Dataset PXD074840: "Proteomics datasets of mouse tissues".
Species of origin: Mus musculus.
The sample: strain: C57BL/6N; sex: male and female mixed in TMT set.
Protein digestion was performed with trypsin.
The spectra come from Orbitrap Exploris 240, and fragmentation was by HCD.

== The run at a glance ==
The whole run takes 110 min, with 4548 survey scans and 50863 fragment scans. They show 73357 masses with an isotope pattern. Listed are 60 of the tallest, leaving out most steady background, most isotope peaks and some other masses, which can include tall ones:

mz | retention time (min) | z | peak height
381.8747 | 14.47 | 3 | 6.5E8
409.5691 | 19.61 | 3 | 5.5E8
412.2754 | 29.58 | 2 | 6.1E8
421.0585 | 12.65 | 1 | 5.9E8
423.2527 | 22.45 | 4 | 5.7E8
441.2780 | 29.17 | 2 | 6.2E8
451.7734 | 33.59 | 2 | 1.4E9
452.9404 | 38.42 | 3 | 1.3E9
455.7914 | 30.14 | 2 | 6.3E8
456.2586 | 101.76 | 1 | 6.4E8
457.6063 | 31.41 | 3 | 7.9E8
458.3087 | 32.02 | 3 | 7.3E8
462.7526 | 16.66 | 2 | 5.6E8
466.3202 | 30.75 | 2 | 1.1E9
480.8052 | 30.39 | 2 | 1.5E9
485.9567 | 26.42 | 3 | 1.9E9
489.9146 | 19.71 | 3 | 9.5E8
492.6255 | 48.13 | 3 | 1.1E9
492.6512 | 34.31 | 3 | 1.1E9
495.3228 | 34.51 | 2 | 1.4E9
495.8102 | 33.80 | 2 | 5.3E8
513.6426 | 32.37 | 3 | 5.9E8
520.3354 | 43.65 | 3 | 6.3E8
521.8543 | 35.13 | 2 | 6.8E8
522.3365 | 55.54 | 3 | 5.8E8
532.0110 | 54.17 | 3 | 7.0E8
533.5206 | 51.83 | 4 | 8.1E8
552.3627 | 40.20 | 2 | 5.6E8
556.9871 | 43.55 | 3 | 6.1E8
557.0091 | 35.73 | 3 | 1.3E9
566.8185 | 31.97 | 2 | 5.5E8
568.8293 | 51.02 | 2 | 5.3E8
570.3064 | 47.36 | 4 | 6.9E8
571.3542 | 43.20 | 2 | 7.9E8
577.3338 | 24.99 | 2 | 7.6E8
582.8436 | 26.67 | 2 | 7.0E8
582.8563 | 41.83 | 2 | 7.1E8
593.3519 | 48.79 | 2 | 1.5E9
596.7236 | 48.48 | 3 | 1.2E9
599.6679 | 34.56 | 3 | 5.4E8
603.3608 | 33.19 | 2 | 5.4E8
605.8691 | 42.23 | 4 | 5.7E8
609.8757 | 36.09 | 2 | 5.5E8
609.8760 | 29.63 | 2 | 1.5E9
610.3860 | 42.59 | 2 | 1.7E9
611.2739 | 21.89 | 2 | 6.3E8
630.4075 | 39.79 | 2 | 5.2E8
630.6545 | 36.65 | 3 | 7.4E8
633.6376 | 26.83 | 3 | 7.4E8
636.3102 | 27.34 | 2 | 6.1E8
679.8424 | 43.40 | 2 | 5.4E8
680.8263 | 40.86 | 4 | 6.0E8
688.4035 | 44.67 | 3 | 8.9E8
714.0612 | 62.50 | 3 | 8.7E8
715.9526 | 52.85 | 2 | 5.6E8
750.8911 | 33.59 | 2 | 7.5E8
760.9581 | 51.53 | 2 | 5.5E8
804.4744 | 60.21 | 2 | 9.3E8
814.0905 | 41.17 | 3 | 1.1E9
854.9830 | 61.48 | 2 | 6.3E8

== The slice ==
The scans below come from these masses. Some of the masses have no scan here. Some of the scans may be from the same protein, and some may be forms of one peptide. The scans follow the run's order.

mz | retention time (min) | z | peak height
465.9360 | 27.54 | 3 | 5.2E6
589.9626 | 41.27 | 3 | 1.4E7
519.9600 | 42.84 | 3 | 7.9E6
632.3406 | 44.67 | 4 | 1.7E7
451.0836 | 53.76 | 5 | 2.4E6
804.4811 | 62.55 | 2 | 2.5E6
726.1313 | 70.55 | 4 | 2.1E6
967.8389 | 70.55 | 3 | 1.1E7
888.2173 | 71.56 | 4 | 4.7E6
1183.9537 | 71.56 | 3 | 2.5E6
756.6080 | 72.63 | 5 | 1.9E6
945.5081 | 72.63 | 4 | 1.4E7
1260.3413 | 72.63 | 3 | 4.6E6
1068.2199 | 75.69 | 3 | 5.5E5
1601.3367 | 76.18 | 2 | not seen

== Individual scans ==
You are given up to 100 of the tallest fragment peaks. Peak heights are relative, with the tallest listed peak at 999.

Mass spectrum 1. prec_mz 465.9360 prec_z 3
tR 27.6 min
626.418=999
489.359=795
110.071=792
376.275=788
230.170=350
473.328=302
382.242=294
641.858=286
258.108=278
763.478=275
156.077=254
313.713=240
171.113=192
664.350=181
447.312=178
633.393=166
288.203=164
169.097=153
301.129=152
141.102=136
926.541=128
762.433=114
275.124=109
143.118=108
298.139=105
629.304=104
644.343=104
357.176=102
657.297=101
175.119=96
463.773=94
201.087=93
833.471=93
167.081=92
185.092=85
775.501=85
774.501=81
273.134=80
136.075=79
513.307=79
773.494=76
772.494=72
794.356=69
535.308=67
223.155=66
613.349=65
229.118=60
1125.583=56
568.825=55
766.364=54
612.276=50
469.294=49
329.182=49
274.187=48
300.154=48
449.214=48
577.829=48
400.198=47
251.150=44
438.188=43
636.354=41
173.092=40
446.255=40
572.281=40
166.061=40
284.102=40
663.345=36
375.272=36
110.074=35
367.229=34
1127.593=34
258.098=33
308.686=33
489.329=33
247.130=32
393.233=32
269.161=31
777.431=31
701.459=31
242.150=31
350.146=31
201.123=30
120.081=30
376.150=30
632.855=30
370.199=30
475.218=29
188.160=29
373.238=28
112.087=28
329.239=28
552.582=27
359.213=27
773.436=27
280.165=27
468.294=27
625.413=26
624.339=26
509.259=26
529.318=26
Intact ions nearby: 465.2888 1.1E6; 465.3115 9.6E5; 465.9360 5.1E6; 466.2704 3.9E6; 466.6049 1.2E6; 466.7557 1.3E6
Suggested sequence: IGAEVYHHLK(tmt)
Confidence: 99%
Other candidates: -
From: Beta-enolase (Eno3, P21550)
Peak assignments:
y1 376.275
y2 489.359
y3 626.418
y3^2 313.713
y4 763.478
y4^2 382.242
y5 926.541
y5^2 463.773
y6^2 513.307
y7^2 577.829
y8^2 613.349
y9^2 641.858
b2 171.113
b3 242.150
y7-H2O^2 568.825
y9-H2O^2 632.855
a2 143.118
internal AE-CO 173.092
internal AE 201.087
internal EV-CO 201.123
internal HL-CO 223.155
internal EV 229.118
internal HH-CO 247.130
internal HL 251.150
internal GAE 258.108
internal YH-CO 273.134
internal HH 275.124
internal AEV 300.154
internal YH 301.129
internal GAEV 357.176
internal VYH 400.198
internal YHH 438.188
imm H 110.071
imm Y 136.075
cleaved tag 230.170

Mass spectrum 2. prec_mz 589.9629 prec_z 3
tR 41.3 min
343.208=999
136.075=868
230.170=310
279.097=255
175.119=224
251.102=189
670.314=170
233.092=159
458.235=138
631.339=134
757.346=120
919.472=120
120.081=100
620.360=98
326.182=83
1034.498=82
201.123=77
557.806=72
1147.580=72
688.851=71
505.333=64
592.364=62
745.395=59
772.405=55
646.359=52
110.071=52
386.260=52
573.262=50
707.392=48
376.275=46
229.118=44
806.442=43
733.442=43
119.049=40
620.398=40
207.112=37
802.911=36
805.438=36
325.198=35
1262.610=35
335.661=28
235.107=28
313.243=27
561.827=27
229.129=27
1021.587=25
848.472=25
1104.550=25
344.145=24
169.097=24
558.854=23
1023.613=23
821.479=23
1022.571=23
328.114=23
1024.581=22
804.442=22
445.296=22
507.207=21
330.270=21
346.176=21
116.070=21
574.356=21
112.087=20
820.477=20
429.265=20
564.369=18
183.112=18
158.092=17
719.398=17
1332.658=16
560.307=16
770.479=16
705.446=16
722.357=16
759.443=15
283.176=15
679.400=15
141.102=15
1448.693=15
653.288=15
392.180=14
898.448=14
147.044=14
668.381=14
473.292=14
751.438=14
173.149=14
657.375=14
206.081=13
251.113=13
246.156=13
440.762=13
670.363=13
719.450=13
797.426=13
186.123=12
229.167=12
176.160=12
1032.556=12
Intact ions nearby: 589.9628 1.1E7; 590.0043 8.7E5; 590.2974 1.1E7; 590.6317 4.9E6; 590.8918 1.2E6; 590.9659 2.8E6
Suggested sequence: YDLDFK(tmt)SPDDPAR
Confidence: 99%
Other candidates: -
From: Beta-enolase (Eno3, P21550)
Peak assignments:
y1 175.119
y2 246.156
y3 343.208
y4 458.235
y5 573.262
y6 670.314
y6^2 335.661
y7 757.346
y8^2 557.806
y9^2 631.339
y10^2 688.851
y11^2 745.395
y12^2 802.911
b2 279.097
b3 392.180
b4 507.207
y1-NH3 158.092
y2-NH3 229.129
y3-H2O 325.198
y3-NH3 326.182
y6-NH3 653.288
a2 251.102
internal PA-CO 141.102
internal PA 169.097
internal DL-CO 201.123
internal DL 229.118
internal PDD 328.114
internal DLD 344.145
internal K(tmt)S 445.296
internal FK(tmt) 505.333
internal FK(tmt)S-H2O 574.356
internal FK(tmt)S 592.364
internal DFK(tmt) 620.360
internal K(tmt)SPD 657.375
internal DFK(tmt)S 707.392
internal LDFK(tmt) 733.442
imm R-NH3 112.087
imm F 120.081
imm Y 136.075
cleaved tag 230.170

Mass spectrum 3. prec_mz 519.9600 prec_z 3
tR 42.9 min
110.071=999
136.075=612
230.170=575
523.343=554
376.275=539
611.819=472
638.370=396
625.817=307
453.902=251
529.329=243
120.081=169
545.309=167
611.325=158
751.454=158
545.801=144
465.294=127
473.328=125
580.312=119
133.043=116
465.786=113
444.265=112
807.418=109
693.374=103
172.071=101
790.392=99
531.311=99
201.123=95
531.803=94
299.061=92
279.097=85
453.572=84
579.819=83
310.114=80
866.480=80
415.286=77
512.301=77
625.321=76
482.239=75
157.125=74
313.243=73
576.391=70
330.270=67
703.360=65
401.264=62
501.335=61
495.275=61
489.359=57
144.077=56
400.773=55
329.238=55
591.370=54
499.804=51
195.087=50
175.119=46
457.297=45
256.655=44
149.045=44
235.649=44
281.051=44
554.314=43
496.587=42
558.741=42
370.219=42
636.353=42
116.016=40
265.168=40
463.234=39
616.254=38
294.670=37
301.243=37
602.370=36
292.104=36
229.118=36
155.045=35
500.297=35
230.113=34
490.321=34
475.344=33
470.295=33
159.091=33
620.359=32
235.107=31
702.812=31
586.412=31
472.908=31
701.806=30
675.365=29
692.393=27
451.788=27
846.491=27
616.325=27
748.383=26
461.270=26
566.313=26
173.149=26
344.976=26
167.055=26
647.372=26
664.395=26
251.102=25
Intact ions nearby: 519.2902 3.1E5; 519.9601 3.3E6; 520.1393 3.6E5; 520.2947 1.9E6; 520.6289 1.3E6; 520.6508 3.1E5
Suggested sequence: NGK(tmt)YDLDFK(tmt)
Confidence: 99%
Other candidates: -
From: Beta-enolase (Eno3, P21550)
Peak assignments:
y1 376.275
y2 523.343
y3 638.370
y4 751.454
y5 866.480
b2 172.071
b3 529.329
b3^2 265.168
b4 692.393
b5 807.418
y3-H2O 620.359
b2-NH3 155.045
b3-NH3 512.301
b3-NH3^2 256.655
b4-NH3 675.365
b5-NH3 790.392
a2 144.077
a3 501.335
a4 664.395
internal K(tmt)YD 636.353
internal GK(tmt)YD 693.374
imm F 120.081
imm Y 136.075
cleaved tag 230.170

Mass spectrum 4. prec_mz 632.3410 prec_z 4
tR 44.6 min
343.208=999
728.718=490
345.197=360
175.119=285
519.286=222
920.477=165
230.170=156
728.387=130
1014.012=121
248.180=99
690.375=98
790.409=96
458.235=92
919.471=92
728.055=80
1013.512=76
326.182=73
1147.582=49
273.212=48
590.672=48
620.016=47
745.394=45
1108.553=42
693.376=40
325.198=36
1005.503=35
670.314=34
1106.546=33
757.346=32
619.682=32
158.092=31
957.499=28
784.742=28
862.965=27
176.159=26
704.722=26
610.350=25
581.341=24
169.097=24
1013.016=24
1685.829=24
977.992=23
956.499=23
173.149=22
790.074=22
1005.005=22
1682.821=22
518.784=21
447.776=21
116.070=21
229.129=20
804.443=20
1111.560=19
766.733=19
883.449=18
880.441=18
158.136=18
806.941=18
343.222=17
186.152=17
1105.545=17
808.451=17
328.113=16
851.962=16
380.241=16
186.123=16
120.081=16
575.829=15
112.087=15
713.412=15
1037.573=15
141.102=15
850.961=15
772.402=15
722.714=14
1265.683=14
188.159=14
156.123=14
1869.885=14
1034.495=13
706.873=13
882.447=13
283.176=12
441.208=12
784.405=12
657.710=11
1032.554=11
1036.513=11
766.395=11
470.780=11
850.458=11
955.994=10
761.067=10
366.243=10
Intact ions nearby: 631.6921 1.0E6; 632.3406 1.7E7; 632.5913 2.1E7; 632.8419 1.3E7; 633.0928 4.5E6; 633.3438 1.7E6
Against scan 2, this peptide measures about 758.47 Da heavier. Recurring here: that scan's y1, y3, y4, y6, y7 and y11^2. Moved by the same mass: that scan's b2 to 1037.573 (b5 here), b4 to 1265.683 (b7 here).
Suggested sequence: (tmt)-N(deam)GK(tmt)YDLDFK(tmt)SPDDPAR
Confidence: 99%
Other candidates: -
From: Beta-enolase (Eno3, P21550)
Peak assignments:
y1 175.119
y3 343.208
y4 458.235
y6 670.314
y7 757.346
y11^2 745.394
y15^3 728.055
b1 345.197
b3^2 380.241
b5 1037.573
b5^2 519.286
b6^2 575.829
b7 1265.683
b8^2 706.873
b9^3 590.672
b10^3 619.682
b12^3 690.375
b13^3 728.718
b14^3 761.067
b15^3 784.742
y1-NH3 158.092
y2-NH3 229.129
y3-H2O 325.198
y3-NH3 326.182
y4-NH3 441.208
internal PA-CO 141.102
internal PA 169.097
internal PDD 328.113
internal GK(tmt)YD 693.376
imm R-NH3 112.087
imm F 120.081
cleaved tag 230.170
b10^3+i 620.016
y15^3+i 728.387

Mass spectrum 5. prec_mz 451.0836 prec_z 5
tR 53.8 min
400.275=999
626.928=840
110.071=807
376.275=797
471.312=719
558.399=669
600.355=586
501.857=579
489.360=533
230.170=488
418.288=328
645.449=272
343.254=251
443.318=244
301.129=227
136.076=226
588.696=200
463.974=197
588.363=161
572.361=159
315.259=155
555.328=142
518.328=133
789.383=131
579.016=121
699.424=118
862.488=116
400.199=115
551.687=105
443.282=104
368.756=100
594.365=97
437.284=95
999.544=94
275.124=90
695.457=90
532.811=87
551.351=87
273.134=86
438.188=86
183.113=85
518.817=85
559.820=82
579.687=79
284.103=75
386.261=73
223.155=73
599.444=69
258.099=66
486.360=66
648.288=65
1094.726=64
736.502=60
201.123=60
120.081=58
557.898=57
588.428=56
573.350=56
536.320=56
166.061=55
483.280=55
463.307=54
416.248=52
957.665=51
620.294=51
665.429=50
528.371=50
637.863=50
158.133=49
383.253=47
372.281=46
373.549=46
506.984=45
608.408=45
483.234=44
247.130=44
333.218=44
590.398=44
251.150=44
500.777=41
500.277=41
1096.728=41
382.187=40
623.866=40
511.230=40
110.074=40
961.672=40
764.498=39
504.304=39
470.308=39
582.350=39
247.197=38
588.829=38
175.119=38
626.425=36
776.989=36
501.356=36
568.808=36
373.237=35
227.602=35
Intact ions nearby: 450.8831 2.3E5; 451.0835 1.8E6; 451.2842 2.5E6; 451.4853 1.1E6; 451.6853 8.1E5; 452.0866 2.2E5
Suggested sequence: (tmt)-IGAEVYHHLK(tmt)GVIK(tmt)
Confidence: 99%
Other candidates: -
From: Beta-enolase (Eno3, P21550)
Peak assignments:
y1 376.275
y2 489.360
y3 588.428
y4 645.449
y5^2 501.857
y6^2 558.399
y7^2 626.928
y7^3 418.288
y8^2 695.457
y8^3 463.974
y9^2 776.989
y9^3 518.328
y10^3 551.351
y11^3 594.365
b1 343.254
b2 400.275
b3 471.312
b4 600.355
b5 699.424
b6 862.488
b7 999.544
b7^2 500.277
b8^2 568.808
b10^3 536.320
b11^3 555.328
b4-H2O 582.350
a1 315.259
a2 372.281
a3 443.318
a4 572.361
internal HL-CO 223.155
internal HH-CO 247.130
internal HL 251.150
internal YH-CO 273.134
internal HH 275.124
internal YH 301.129
internal VYH 400.199
internal YHH 438.188
internal LK(tmt)G 528.371
internal HLK(tmt) 608.408
internal HLK(tmt)G 665.429
imm H 110.071
imm Y 136.076
cleaved tag 230.170
b7^2+i 500.777
y10^3+i 551.687

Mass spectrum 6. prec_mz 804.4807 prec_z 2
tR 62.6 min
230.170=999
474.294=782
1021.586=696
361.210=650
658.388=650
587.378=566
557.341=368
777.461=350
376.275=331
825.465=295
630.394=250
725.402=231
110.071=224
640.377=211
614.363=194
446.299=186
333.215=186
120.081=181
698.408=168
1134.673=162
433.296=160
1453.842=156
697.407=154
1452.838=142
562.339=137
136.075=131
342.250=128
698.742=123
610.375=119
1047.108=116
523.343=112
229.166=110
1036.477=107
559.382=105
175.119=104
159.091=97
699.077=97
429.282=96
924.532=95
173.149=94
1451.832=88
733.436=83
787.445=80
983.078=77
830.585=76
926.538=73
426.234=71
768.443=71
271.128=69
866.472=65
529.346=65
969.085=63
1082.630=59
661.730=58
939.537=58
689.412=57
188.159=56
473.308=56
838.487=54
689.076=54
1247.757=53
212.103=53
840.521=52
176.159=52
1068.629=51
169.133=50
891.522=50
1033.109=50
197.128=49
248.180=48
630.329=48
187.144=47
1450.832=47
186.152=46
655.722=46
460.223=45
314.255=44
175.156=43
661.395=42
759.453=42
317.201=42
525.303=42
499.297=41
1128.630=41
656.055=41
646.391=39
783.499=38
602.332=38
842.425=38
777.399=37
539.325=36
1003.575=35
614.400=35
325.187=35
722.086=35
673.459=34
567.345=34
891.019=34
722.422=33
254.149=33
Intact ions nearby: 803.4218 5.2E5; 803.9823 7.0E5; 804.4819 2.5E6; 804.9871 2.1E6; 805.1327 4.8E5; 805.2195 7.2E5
Suggested sequence: (tmt)-MILPVGASSFK(tmt)
Confidence: 99%
Other candidates: -
From: Beta-enolase (Eno3, P21550)
Peak assignments:
y1 376.275
y2 523.343
y3 610.375
y4 697.407
y5 768.443
y6 825.465
y7 924.532
y8 1021.586
y9 1134.673
y10 1247.757
b1 361.210
b2 474.294
b3 587.378
b5 783.499
b6 840.521
y8-H2O 1003.575
a1 333.215
a2 446.299
a3 559.382
internal PVG 254.149
internal PVGA 325.187
imm F 120.081
cleaved tag 230.170

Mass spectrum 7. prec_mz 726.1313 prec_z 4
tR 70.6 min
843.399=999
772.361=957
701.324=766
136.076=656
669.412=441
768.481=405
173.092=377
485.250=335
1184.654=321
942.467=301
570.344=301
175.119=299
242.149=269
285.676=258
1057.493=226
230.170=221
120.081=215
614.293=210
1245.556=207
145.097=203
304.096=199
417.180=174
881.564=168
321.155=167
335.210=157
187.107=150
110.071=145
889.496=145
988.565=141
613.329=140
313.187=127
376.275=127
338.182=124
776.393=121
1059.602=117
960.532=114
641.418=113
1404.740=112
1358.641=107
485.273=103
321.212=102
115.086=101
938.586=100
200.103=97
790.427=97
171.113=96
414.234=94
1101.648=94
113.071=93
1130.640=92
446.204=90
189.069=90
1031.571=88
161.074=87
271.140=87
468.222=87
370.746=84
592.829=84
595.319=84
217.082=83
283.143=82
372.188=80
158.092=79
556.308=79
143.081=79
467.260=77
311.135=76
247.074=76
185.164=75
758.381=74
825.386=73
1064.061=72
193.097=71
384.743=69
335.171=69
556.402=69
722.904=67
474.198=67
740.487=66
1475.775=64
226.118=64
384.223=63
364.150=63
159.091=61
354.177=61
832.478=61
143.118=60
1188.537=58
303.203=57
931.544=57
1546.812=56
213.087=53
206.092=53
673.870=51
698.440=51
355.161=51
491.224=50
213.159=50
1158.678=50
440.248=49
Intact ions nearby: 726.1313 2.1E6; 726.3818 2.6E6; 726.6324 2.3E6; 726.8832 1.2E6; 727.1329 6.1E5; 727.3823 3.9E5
Suggested sequence: TAIQAAGYPDK(tmt)VVIGMDVAASEFYR
Confidence: 99%
Other candidates: -
From: Beta-enolase (Eno3, P21550)
Peak assignments:
y1 175.119
y2 338.182
y3 485.250
y4 614.293
y5 701.324
y6 772.361
y7 843.399
y8 942.467
y9 1057.493
y10 1188.537
y11 1245.556
y12 1358.641
b2 173.092
b4 414.234
b5 485.273
b6 556.308
b7 613.329
b8 776.393
b12^2 722.904
y1-NH3 158.092
y2-NH3 321.155
y3-NH3 468.222
y7-H2O 825.386
b5-H2O 467.260
b7-H2O 595.319
b8-H2O 758.381
a2 145.097
internal AA-CO 115.086
internal AA 143.081
internal IG-CO 143.118
internal GM-CO 161.074
internal IG 171.113
internal VI-CO 185.164
internal GM 189.069
internal QA 200.103
internal PD 213.087
internal VI 213.159
internal SE 217.082
internal IQ 242.149
internal MD 247.074
internal QAA 271.140
internal GMD 304.096
internal AIQ 313.187
internal SEF 364.150
internal AIQA 384.223
internal IGMD 417.180
internal K(tmt)VV 556.402
internal PDK(tmt) 570.344
internal PDK(tmt)V 669.412
internal PDK(tmt)VV 768.481
internal PDK(tmt)VVI 881.564
imm F 120.081
imm Y 136.076
cleaved tag 230.170

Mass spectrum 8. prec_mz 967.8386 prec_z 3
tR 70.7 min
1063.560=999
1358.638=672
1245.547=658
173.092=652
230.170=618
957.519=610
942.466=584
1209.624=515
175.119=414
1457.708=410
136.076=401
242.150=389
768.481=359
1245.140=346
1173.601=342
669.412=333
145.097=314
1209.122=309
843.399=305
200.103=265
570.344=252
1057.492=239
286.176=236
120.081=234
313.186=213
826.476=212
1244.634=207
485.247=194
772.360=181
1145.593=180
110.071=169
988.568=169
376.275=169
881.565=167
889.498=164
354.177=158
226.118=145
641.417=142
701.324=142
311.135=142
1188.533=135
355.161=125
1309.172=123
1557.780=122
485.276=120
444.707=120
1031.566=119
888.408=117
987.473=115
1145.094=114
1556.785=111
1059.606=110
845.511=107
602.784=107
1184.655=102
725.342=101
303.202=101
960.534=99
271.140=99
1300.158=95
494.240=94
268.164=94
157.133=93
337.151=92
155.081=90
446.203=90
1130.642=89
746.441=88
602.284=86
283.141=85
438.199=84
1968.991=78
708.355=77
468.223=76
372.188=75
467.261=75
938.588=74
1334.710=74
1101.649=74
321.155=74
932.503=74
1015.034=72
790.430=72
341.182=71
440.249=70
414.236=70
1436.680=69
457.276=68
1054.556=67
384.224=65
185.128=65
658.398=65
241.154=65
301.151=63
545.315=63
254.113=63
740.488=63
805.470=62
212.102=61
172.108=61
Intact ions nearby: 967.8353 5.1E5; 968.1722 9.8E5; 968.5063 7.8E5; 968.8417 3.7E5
The same neutral mass as scan 7, in a different charge state and at about the same time. Recurring here: scan 7's y5, y6, y7, y8, y9, y10, y11 and y12.
Suggested sequence: TAIQAAGYPDK(tmt)VVIGMDVAASEFYR
Confidence: 99%
Other candidates: -
From: Beta-enolase (Eno3, P21550)
Peak assignments:
y1 175.119
y3 485.247
y5 701.324
y6 772.360
y7 843.399
y8 942.466
y9 1057.492
y10 1188.533
y11 1245.547
y12 1358.638
y13 1457.708
y14 1556.785
y15^2 957.519
y16^2 1015.034
y17^2 1063.560
y18^2 1145.094
y19^2 1173.601
y21^2 1244.634
b2 173.092
b3 286.176
b4 414.236
b5 485.276
b22^2 1209.122
y2-NH3 321.155
y3-NH3 468.223
y17-H2O^2 1054.556
y22-NH3^2 1300.158
b2-H2O 155.081
b3-H2O 268.164
b5-H2O 467.261
a2 145.097
a5 457.276
internal AI-CO 157.133
internal QA-CO 172.108
internal AI 185.128
internal QA 200.103
internal IQ 242.150
internal QAA 271.140
internal AIQ 313.186
internal AIQA 384.224
internal PDK(tmt) 570.344
internal PDK(tmt)V 669.412
internal PDK(tmt)VV 768.481
internal PDK(tmt)VVI 881.565
imm F 120.081
imm Y 136.076
cleaved tag 230.170
y18^2+i 1145.593
b22^2+i 1209.624
y21^2+i 1245.140
y14+i 1557.780

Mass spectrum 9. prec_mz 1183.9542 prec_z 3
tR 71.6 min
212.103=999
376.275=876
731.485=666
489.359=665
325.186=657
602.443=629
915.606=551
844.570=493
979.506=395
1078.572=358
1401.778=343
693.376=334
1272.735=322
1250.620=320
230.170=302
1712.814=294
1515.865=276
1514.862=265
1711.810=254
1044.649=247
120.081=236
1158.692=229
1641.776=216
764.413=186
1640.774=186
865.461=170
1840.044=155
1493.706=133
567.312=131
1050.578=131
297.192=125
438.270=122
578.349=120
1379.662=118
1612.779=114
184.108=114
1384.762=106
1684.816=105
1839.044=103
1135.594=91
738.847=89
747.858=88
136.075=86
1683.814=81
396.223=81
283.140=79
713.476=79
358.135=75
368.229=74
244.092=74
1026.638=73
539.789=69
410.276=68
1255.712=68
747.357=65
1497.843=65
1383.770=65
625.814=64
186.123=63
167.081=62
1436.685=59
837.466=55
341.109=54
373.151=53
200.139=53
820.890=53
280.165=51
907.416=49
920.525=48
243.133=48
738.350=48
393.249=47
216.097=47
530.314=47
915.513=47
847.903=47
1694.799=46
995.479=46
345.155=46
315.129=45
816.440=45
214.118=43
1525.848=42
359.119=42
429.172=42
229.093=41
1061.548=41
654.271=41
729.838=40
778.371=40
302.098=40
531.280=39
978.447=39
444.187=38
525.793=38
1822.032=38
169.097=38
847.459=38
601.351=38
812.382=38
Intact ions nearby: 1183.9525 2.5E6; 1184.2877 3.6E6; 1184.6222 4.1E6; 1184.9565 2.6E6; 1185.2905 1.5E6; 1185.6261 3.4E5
Suggested sequence: YGK(tmt)DATNVGDEGGFAPNILENNEALELLK(tmt)
Confidence: 99%
Other candidates: -
From: Beta-enolase (Eno3, P21550)
Peak assignments:
y1 376.275
y2 489.359
y3 602.443
y4 731.485
y5 844.570
y6 915.606
y7 1044.649
y8 1158.692
y9 1272.735
y10 1401.778
y11 1514.862
y14 1839.044
b3 578.349
b4 693.376
b5 764.413
b6 865.461
b7 979.506
b8 1078.572
b8^2 539.789
b9 1135.594
b10 1250.620
b10^2 625.814
b11 1379.662
b12 1436.685
b13 1493.706
b13^2 747.357
b14 1640.774
b14^2 820.890
b15 1711.810
y4-H2O 713.476
y7-H2O 1026.638
y9-NH3 1255.712
y10-H2O 1383.770
y10-NH3 1384.762
y11-NH3 1497.843
b8-NH3 1061.548
b8-NH3^2 531.280
b13-H2O^2 738.350
b13-NH3^2 738.847
b14-NH3^2 812.382
b15-NH3 1694.799
b15-NH3^2 847.903
a6 837.466
a8 1050.578
a14 1612.779
a15 1683.814
internal AP 169.097
internal PN-CO 184.108
internal NV-CO 186.123
internal PN 212.103
internal NV 214.118
internal TN 216.097
internal NN 229.093
internal LE 243.133
internal EN 244.092
internal APN 283.140
internal GDE 302.098
internal NEA 315.129
internal PNI 325.186
internal ENN 358.135
internal GDEG 359.119
internal APNI 396.223
internal NNEA 429.172
internal PNIL 438.270
internal GK(tmt)D 530.314
internal PNILE 567.312
internal GK(tmt)DA 601.351
imm F 120.081
imm Y 136.075
cleaved tag 230.170
b13^2+i 747.858
y11+i 1515.865
b14+i 1641.776
a15+i 1684.816
b15+i 1712.814
y14+i 1840.044

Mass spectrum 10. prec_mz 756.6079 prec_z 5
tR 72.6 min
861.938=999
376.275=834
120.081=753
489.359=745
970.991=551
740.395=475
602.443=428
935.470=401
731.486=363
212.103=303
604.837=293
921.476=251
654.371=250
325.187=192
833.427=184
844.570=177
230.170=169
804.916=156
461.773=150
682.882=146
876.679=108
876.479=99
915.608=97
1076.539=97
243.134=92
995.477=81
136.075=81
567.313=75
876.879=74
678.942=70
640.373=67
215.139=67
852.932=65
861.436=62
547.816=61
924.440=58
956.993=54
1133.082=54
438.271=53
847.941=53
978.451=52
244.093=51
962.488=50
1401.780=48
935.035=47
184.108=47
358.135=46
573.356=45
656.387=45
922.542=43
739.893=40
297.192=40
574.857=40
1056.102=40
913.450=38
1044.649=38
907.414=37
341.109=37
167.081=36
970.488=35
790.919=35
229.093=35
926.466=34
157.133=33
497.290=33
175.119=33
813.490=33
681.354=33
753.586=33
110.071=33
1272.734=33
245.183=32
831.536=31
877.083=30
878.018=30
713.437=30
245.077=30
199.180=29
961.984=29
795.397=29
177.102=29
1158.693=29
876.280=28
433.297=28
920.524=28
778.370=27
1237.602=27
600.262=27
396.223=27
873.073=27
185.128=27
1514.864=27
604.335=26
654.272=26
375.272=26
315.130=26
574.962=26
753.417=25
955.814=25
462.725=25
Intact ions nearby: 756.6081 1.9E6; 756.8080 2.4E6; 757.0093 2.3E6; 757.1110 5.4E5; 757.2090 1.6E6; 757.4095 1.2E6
Relative to scan 9, the neutral mass is about 229.16 Da heavier. Shared peaks include scan 9's y4, y5, y6, y7, y8, y9, y10 and y11. Moved by the same mass, divided by the ion's charge: scan 9's b4 to 922.542, b8^2 to 654.371, b10^2 to 740.395, b13^2 to 861.938, b14^2 to 935.470.
Suggested sequence: (tmt)-YGK(tmt)DATNVGDEGGFAPNILENNEALELLK(tmt)
Confidence: 99%
Other candidates: -
From: Beta-enolase (Eno3, P21550)
Peak assignments:
y1 376.275
y2 489.359
y2^2 245.183
y3 602.443
y4 731.486
y5 844.570
y6 915.608
y7 1044.649
y8 1158.693
y9 1272.734
y10 1401.780
y11 1514.864
b4 922.542
b4^2 461.773
b5^2 497.290
b6^2 547.816
b7^2 604.837
b8^2 654.371
b9^2 682.882
b10^2 740.395
b11^2 804.916
b12^2 833.427
b13^2 861.938
b14^2 935.470
b15^2 970.991
b17^2 1076.539
b18^2 1133.082
b13-H2O^2 852.932
b14-H2O^2 926.466
b15-H2O^2 961.984
internal AL-CO 157.133
internal PN-CO 184.108
internal AL 185.128
internal PN 212.103
internal LE-CO 215.139
internal NN 229.093
internal LE 243.134
internal EN 244.093
internal DE 245.077
internal NEA 315.130
internal PNI 325.187
internal ENN 358.135
internal APNI 396.223
internal PNIL 438.271
internal PNILE 567.313
internal PNILEN 681.354
imm F 120.081
imm Y 136.075
cleaved tag 230.170
b15-H2O^2+i 962.488

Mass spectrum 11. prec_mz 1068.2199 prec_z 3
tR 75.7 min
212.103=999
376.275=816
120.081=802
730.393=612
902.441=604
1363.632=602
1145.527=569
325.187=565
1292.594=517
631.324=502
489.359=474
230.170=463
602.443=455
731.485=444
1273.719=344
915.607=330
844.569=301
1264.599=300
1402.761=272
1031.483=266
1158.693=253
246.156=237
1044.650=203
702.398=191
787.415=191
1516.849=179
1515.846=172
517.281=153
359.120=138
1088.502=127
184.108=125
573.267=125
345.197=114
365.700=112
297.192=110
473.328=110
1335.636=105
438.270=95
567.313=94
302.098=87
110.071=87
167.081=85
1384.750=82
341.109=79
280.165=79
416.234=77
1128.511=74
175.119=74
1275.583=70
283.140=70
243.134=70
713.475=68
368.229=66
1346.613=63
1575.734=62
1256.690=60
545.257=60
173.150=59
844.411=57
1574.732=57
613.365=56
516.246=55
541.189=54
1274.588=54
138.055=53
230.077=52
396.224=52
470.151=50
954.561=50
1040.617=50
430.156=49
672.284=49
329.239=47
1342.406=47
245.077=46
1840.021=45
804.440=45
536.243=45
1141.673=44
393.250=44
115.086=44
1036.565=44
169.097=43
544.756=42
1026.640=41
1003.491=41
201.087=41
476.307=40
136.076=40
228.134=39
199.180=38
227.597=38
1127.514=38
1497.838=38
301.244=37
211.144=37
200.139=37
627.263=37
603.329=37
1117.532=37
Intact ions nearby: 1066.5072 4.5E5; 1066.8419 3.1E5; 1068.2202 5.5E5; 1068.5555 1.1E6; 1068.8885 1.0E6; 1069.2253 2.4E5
Compared with scan 9, the neutral mass is about 347.20 Da lighter. Recurring here: that scan's y1, y2, y3, y4, y5, y6, y7 and y8.
Suggested sequence: (tmt)-DATNVGDEGGFAPNILEN(deam)NEALELLK(tmt)
Confidence: 98%
Other candidates: -
From: Beta-enolase (Eno3, P21550)
Peak assignments:
y1 376.275
y2 489.359
y3 602.443
y4 731.485
y5 844.569
y6 915.607
y7 1044.650
y8 1158.693
y9 1273.719
y10 1402.761
y11 1515.846
y14 1840.021
b1 345.197
b2 416.234
b3 517.281
b4 631.324
b5 730.393
b6 787.415
b7 902.441
b8 1031.483
b9 1088.502
b10 1145.527
b11 1292.594
b12 1363.632
b14 1574.732
y4-H2O 713.475
y7-H2O 1026.640
y8-NH3 1141.673
y9-NH3 1256.690
y10-H2O 1384.750
y11-H2O 1497.838
b10-H2O 1127.514
b11-H2O 1274.588
b12-NH3 1346.613
a4 603.329
a5 702.398
a8 1003.491
a10 1117.532
a11 1264.599
a12 1335.636
internal AP 169.097
internal PN-CO 184.108
internal NI-CO 200.139
internal EA 201.087
internal PN 212.103
internal NI 228.134
internal N(deam)N 230.077
internal LE 243.134
internal DE 245.077
internal APN 283.140
internal GDE 302.098
internal PNI 325.187
internal EN(deam)N-H2O 341.109
internal EN(deam)N 359.120
internal APNI 396.224
internal N(deam)NEA 430.156
internal PNIL 438.270
internal PNILE 567.313
imm F 120.081
cleaved tag 230.170
b11-H2O+i 1275.583
y11+i 1516.849
b14+i 1575.734

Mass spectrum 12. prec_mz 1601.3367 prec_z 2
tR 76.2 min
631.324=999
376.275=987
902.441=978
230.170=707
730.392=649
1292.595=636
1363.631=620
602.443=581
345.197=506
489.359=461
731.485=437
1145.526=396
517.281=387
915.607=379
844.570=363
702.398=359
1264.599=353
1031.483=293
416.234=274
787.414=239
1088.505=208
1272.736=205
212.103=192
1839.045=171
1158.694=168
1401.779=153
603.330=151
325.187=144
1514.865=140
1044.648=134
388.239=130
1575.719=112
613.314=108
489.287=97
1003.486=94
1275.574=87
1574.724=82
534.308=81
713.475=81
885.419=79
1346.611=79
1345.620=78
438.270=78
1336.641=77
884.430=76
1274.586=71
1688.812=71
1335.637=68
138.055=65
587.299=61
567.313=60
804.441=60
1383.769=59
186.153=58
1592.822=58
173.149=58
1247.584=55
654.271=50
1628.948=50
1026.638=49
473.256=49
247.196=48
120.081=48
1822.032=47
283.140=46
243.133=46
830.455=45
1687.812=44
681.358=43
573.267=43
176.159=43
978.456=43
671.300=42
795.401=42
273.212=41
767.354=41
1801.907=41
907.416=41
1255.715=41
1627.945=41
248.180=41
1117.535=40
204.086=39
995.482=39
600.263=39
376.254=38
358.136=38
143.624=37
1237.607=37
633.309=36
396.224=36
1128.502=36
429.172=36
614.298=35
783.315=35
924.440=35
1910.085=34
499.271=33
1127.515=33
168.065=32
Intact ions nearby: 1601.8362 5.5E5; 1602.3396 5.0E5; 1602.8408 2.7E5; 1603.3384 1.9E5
Against scan 11, this peptide measures about 0.98 Da lighter. The peaks in common include scan 11's y1, y2, y3, y4, y5, y6, y7 and y8. Moved by the same mass: scan 11's y9 to 1272.736, y10 to 1401.779, y11 to 1514.865, y14 to 1839.045.
Suggested sequence: (tmt)-DATNVGDEGGFAPNILENNEALELLK(tmt)
Confidence: 99%
Other candidates: -
From: Beta-enolase (Eno3, P21550)
Peak assignments:
y1 376.275
y2 489.359
y3 602.443
y4 731.485
y5 844.570
y6 915.607
y7 1044.648
y8 1158.694
y9 1272.736
y10 1401.779
y11 1514.865
y12 1627.945
y14 1839.045
y15 1910.085
b1 345.197
b2 416.234
b3 517.281
b4 631.324
b5 730.392
b6 787.414
b7 902.441
b8 1031.483
b9 1088.505
b10 1145.526
b11 1292.595
b12 1363.631
b14 1574.724
b15 1687.812
y4-H2O 713.475
y7-H2O 1026.638
y9-NH3 1255.715
y10-H2O 1383.769
b3-H2O 499.271
b4-H2O 613.314
b4-NH3 614.298
b7-H2O 884.430
b7-NH3 885.419
b10-H2O 1127.515
b10-NH3 1128.502
b11-H2O 1274.586
b11-NH3 1275.574
b12-H2O 1345.620
b12-NH3 1346.611
a2 388.239
a3 489.287
a4 603.330
a5 702.398
a8 1003.486
a10 1117.535
a11 1264.599
a12 1335.637
precursor-NH3^2 1592.822
internal PN 212.103
internal LE 243.133
internal APN 283.140
internal PNI 325.187
internal ENN 358.136
internal APNI 396.224
internal NNEA 429.172
internal PNIL 438.270
internal PNILE 567.313
internal PNILEN 681.358
imm F 120.081
cleaved tag 230.170
a12+i 1336.641
b14+i 1575.719
y12+i 1628.948
b15+i 1688.812

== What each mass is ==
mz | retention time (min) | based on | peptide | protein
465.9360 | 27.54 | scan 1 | IGAEVYHHLK(tmt) | Eno3
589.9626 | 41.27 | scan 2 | YDLDFK(tmt)SPDDPAR | Eno3
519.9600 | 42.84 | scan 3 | NGK(tmt)YDLDFK(tmt) | Eno3
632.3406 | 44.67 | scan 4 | (tmt)-N(deam)GK(tmt)YDLDFK(tmt)SPDDPAR | Eno3
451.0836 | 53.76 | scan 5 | (tmt)-IGAEVYHHLK(tmt)GVIK(tmt) | Eno3
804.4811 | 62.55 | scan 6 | (tmt)-MILPVGASSFK(tmt) | Eno3
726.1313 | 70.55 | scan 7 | TAIQAAGYPDK(tmt)VVIGMDVAASEFYR | Eno3
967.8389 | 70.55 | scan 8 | TAIQAAGYPDK(tmt)VVIGMDVAASEFYR | Eno3
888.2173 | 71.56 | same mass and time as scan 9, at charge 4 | YGK(tmt)DATNVGDEGGFAPNILENNEALELLK(tmt) | Eno3
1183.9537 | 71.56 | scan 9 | YGK(tmt)DATNVGDEGGFAPNILENNEALELLK(tmt) | Eno3
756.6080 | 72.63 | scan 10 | (tmt)-YGK(tmt)DATNVGDEGGFAPNILENNEALELLK(tmt) | Eno3
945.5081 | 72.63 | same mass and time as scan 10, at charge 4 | (tmt)-YGK(tmt)DATNVGDEGGFAPNILENNEALELLK(tmt) | Eno3
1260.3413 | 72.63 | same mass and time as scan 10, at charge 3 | (tmt)-YGK(tmt)DATNVGDEGGFAPNILENNEALELLK(tmt) | Eno3
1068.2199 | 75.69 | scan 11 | (tmt)-DATNVGDEGGFAPNILEN(deam)NEALELLK(tmt) | Eno3
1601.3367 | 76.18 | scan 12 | (tmt)-DATNVGDEGGFAPNILENNEALELLK(tmt) | Eno3

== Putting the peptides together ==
- Scans 1, 2, 3, 4, 5, 6, 7, 8, 9, 10, 11 and 12: 9 peptides of Beta-enolase (Eno3, P21550). These scans cover residues 169-179, 184-197 and 200-269 of its 434 residues.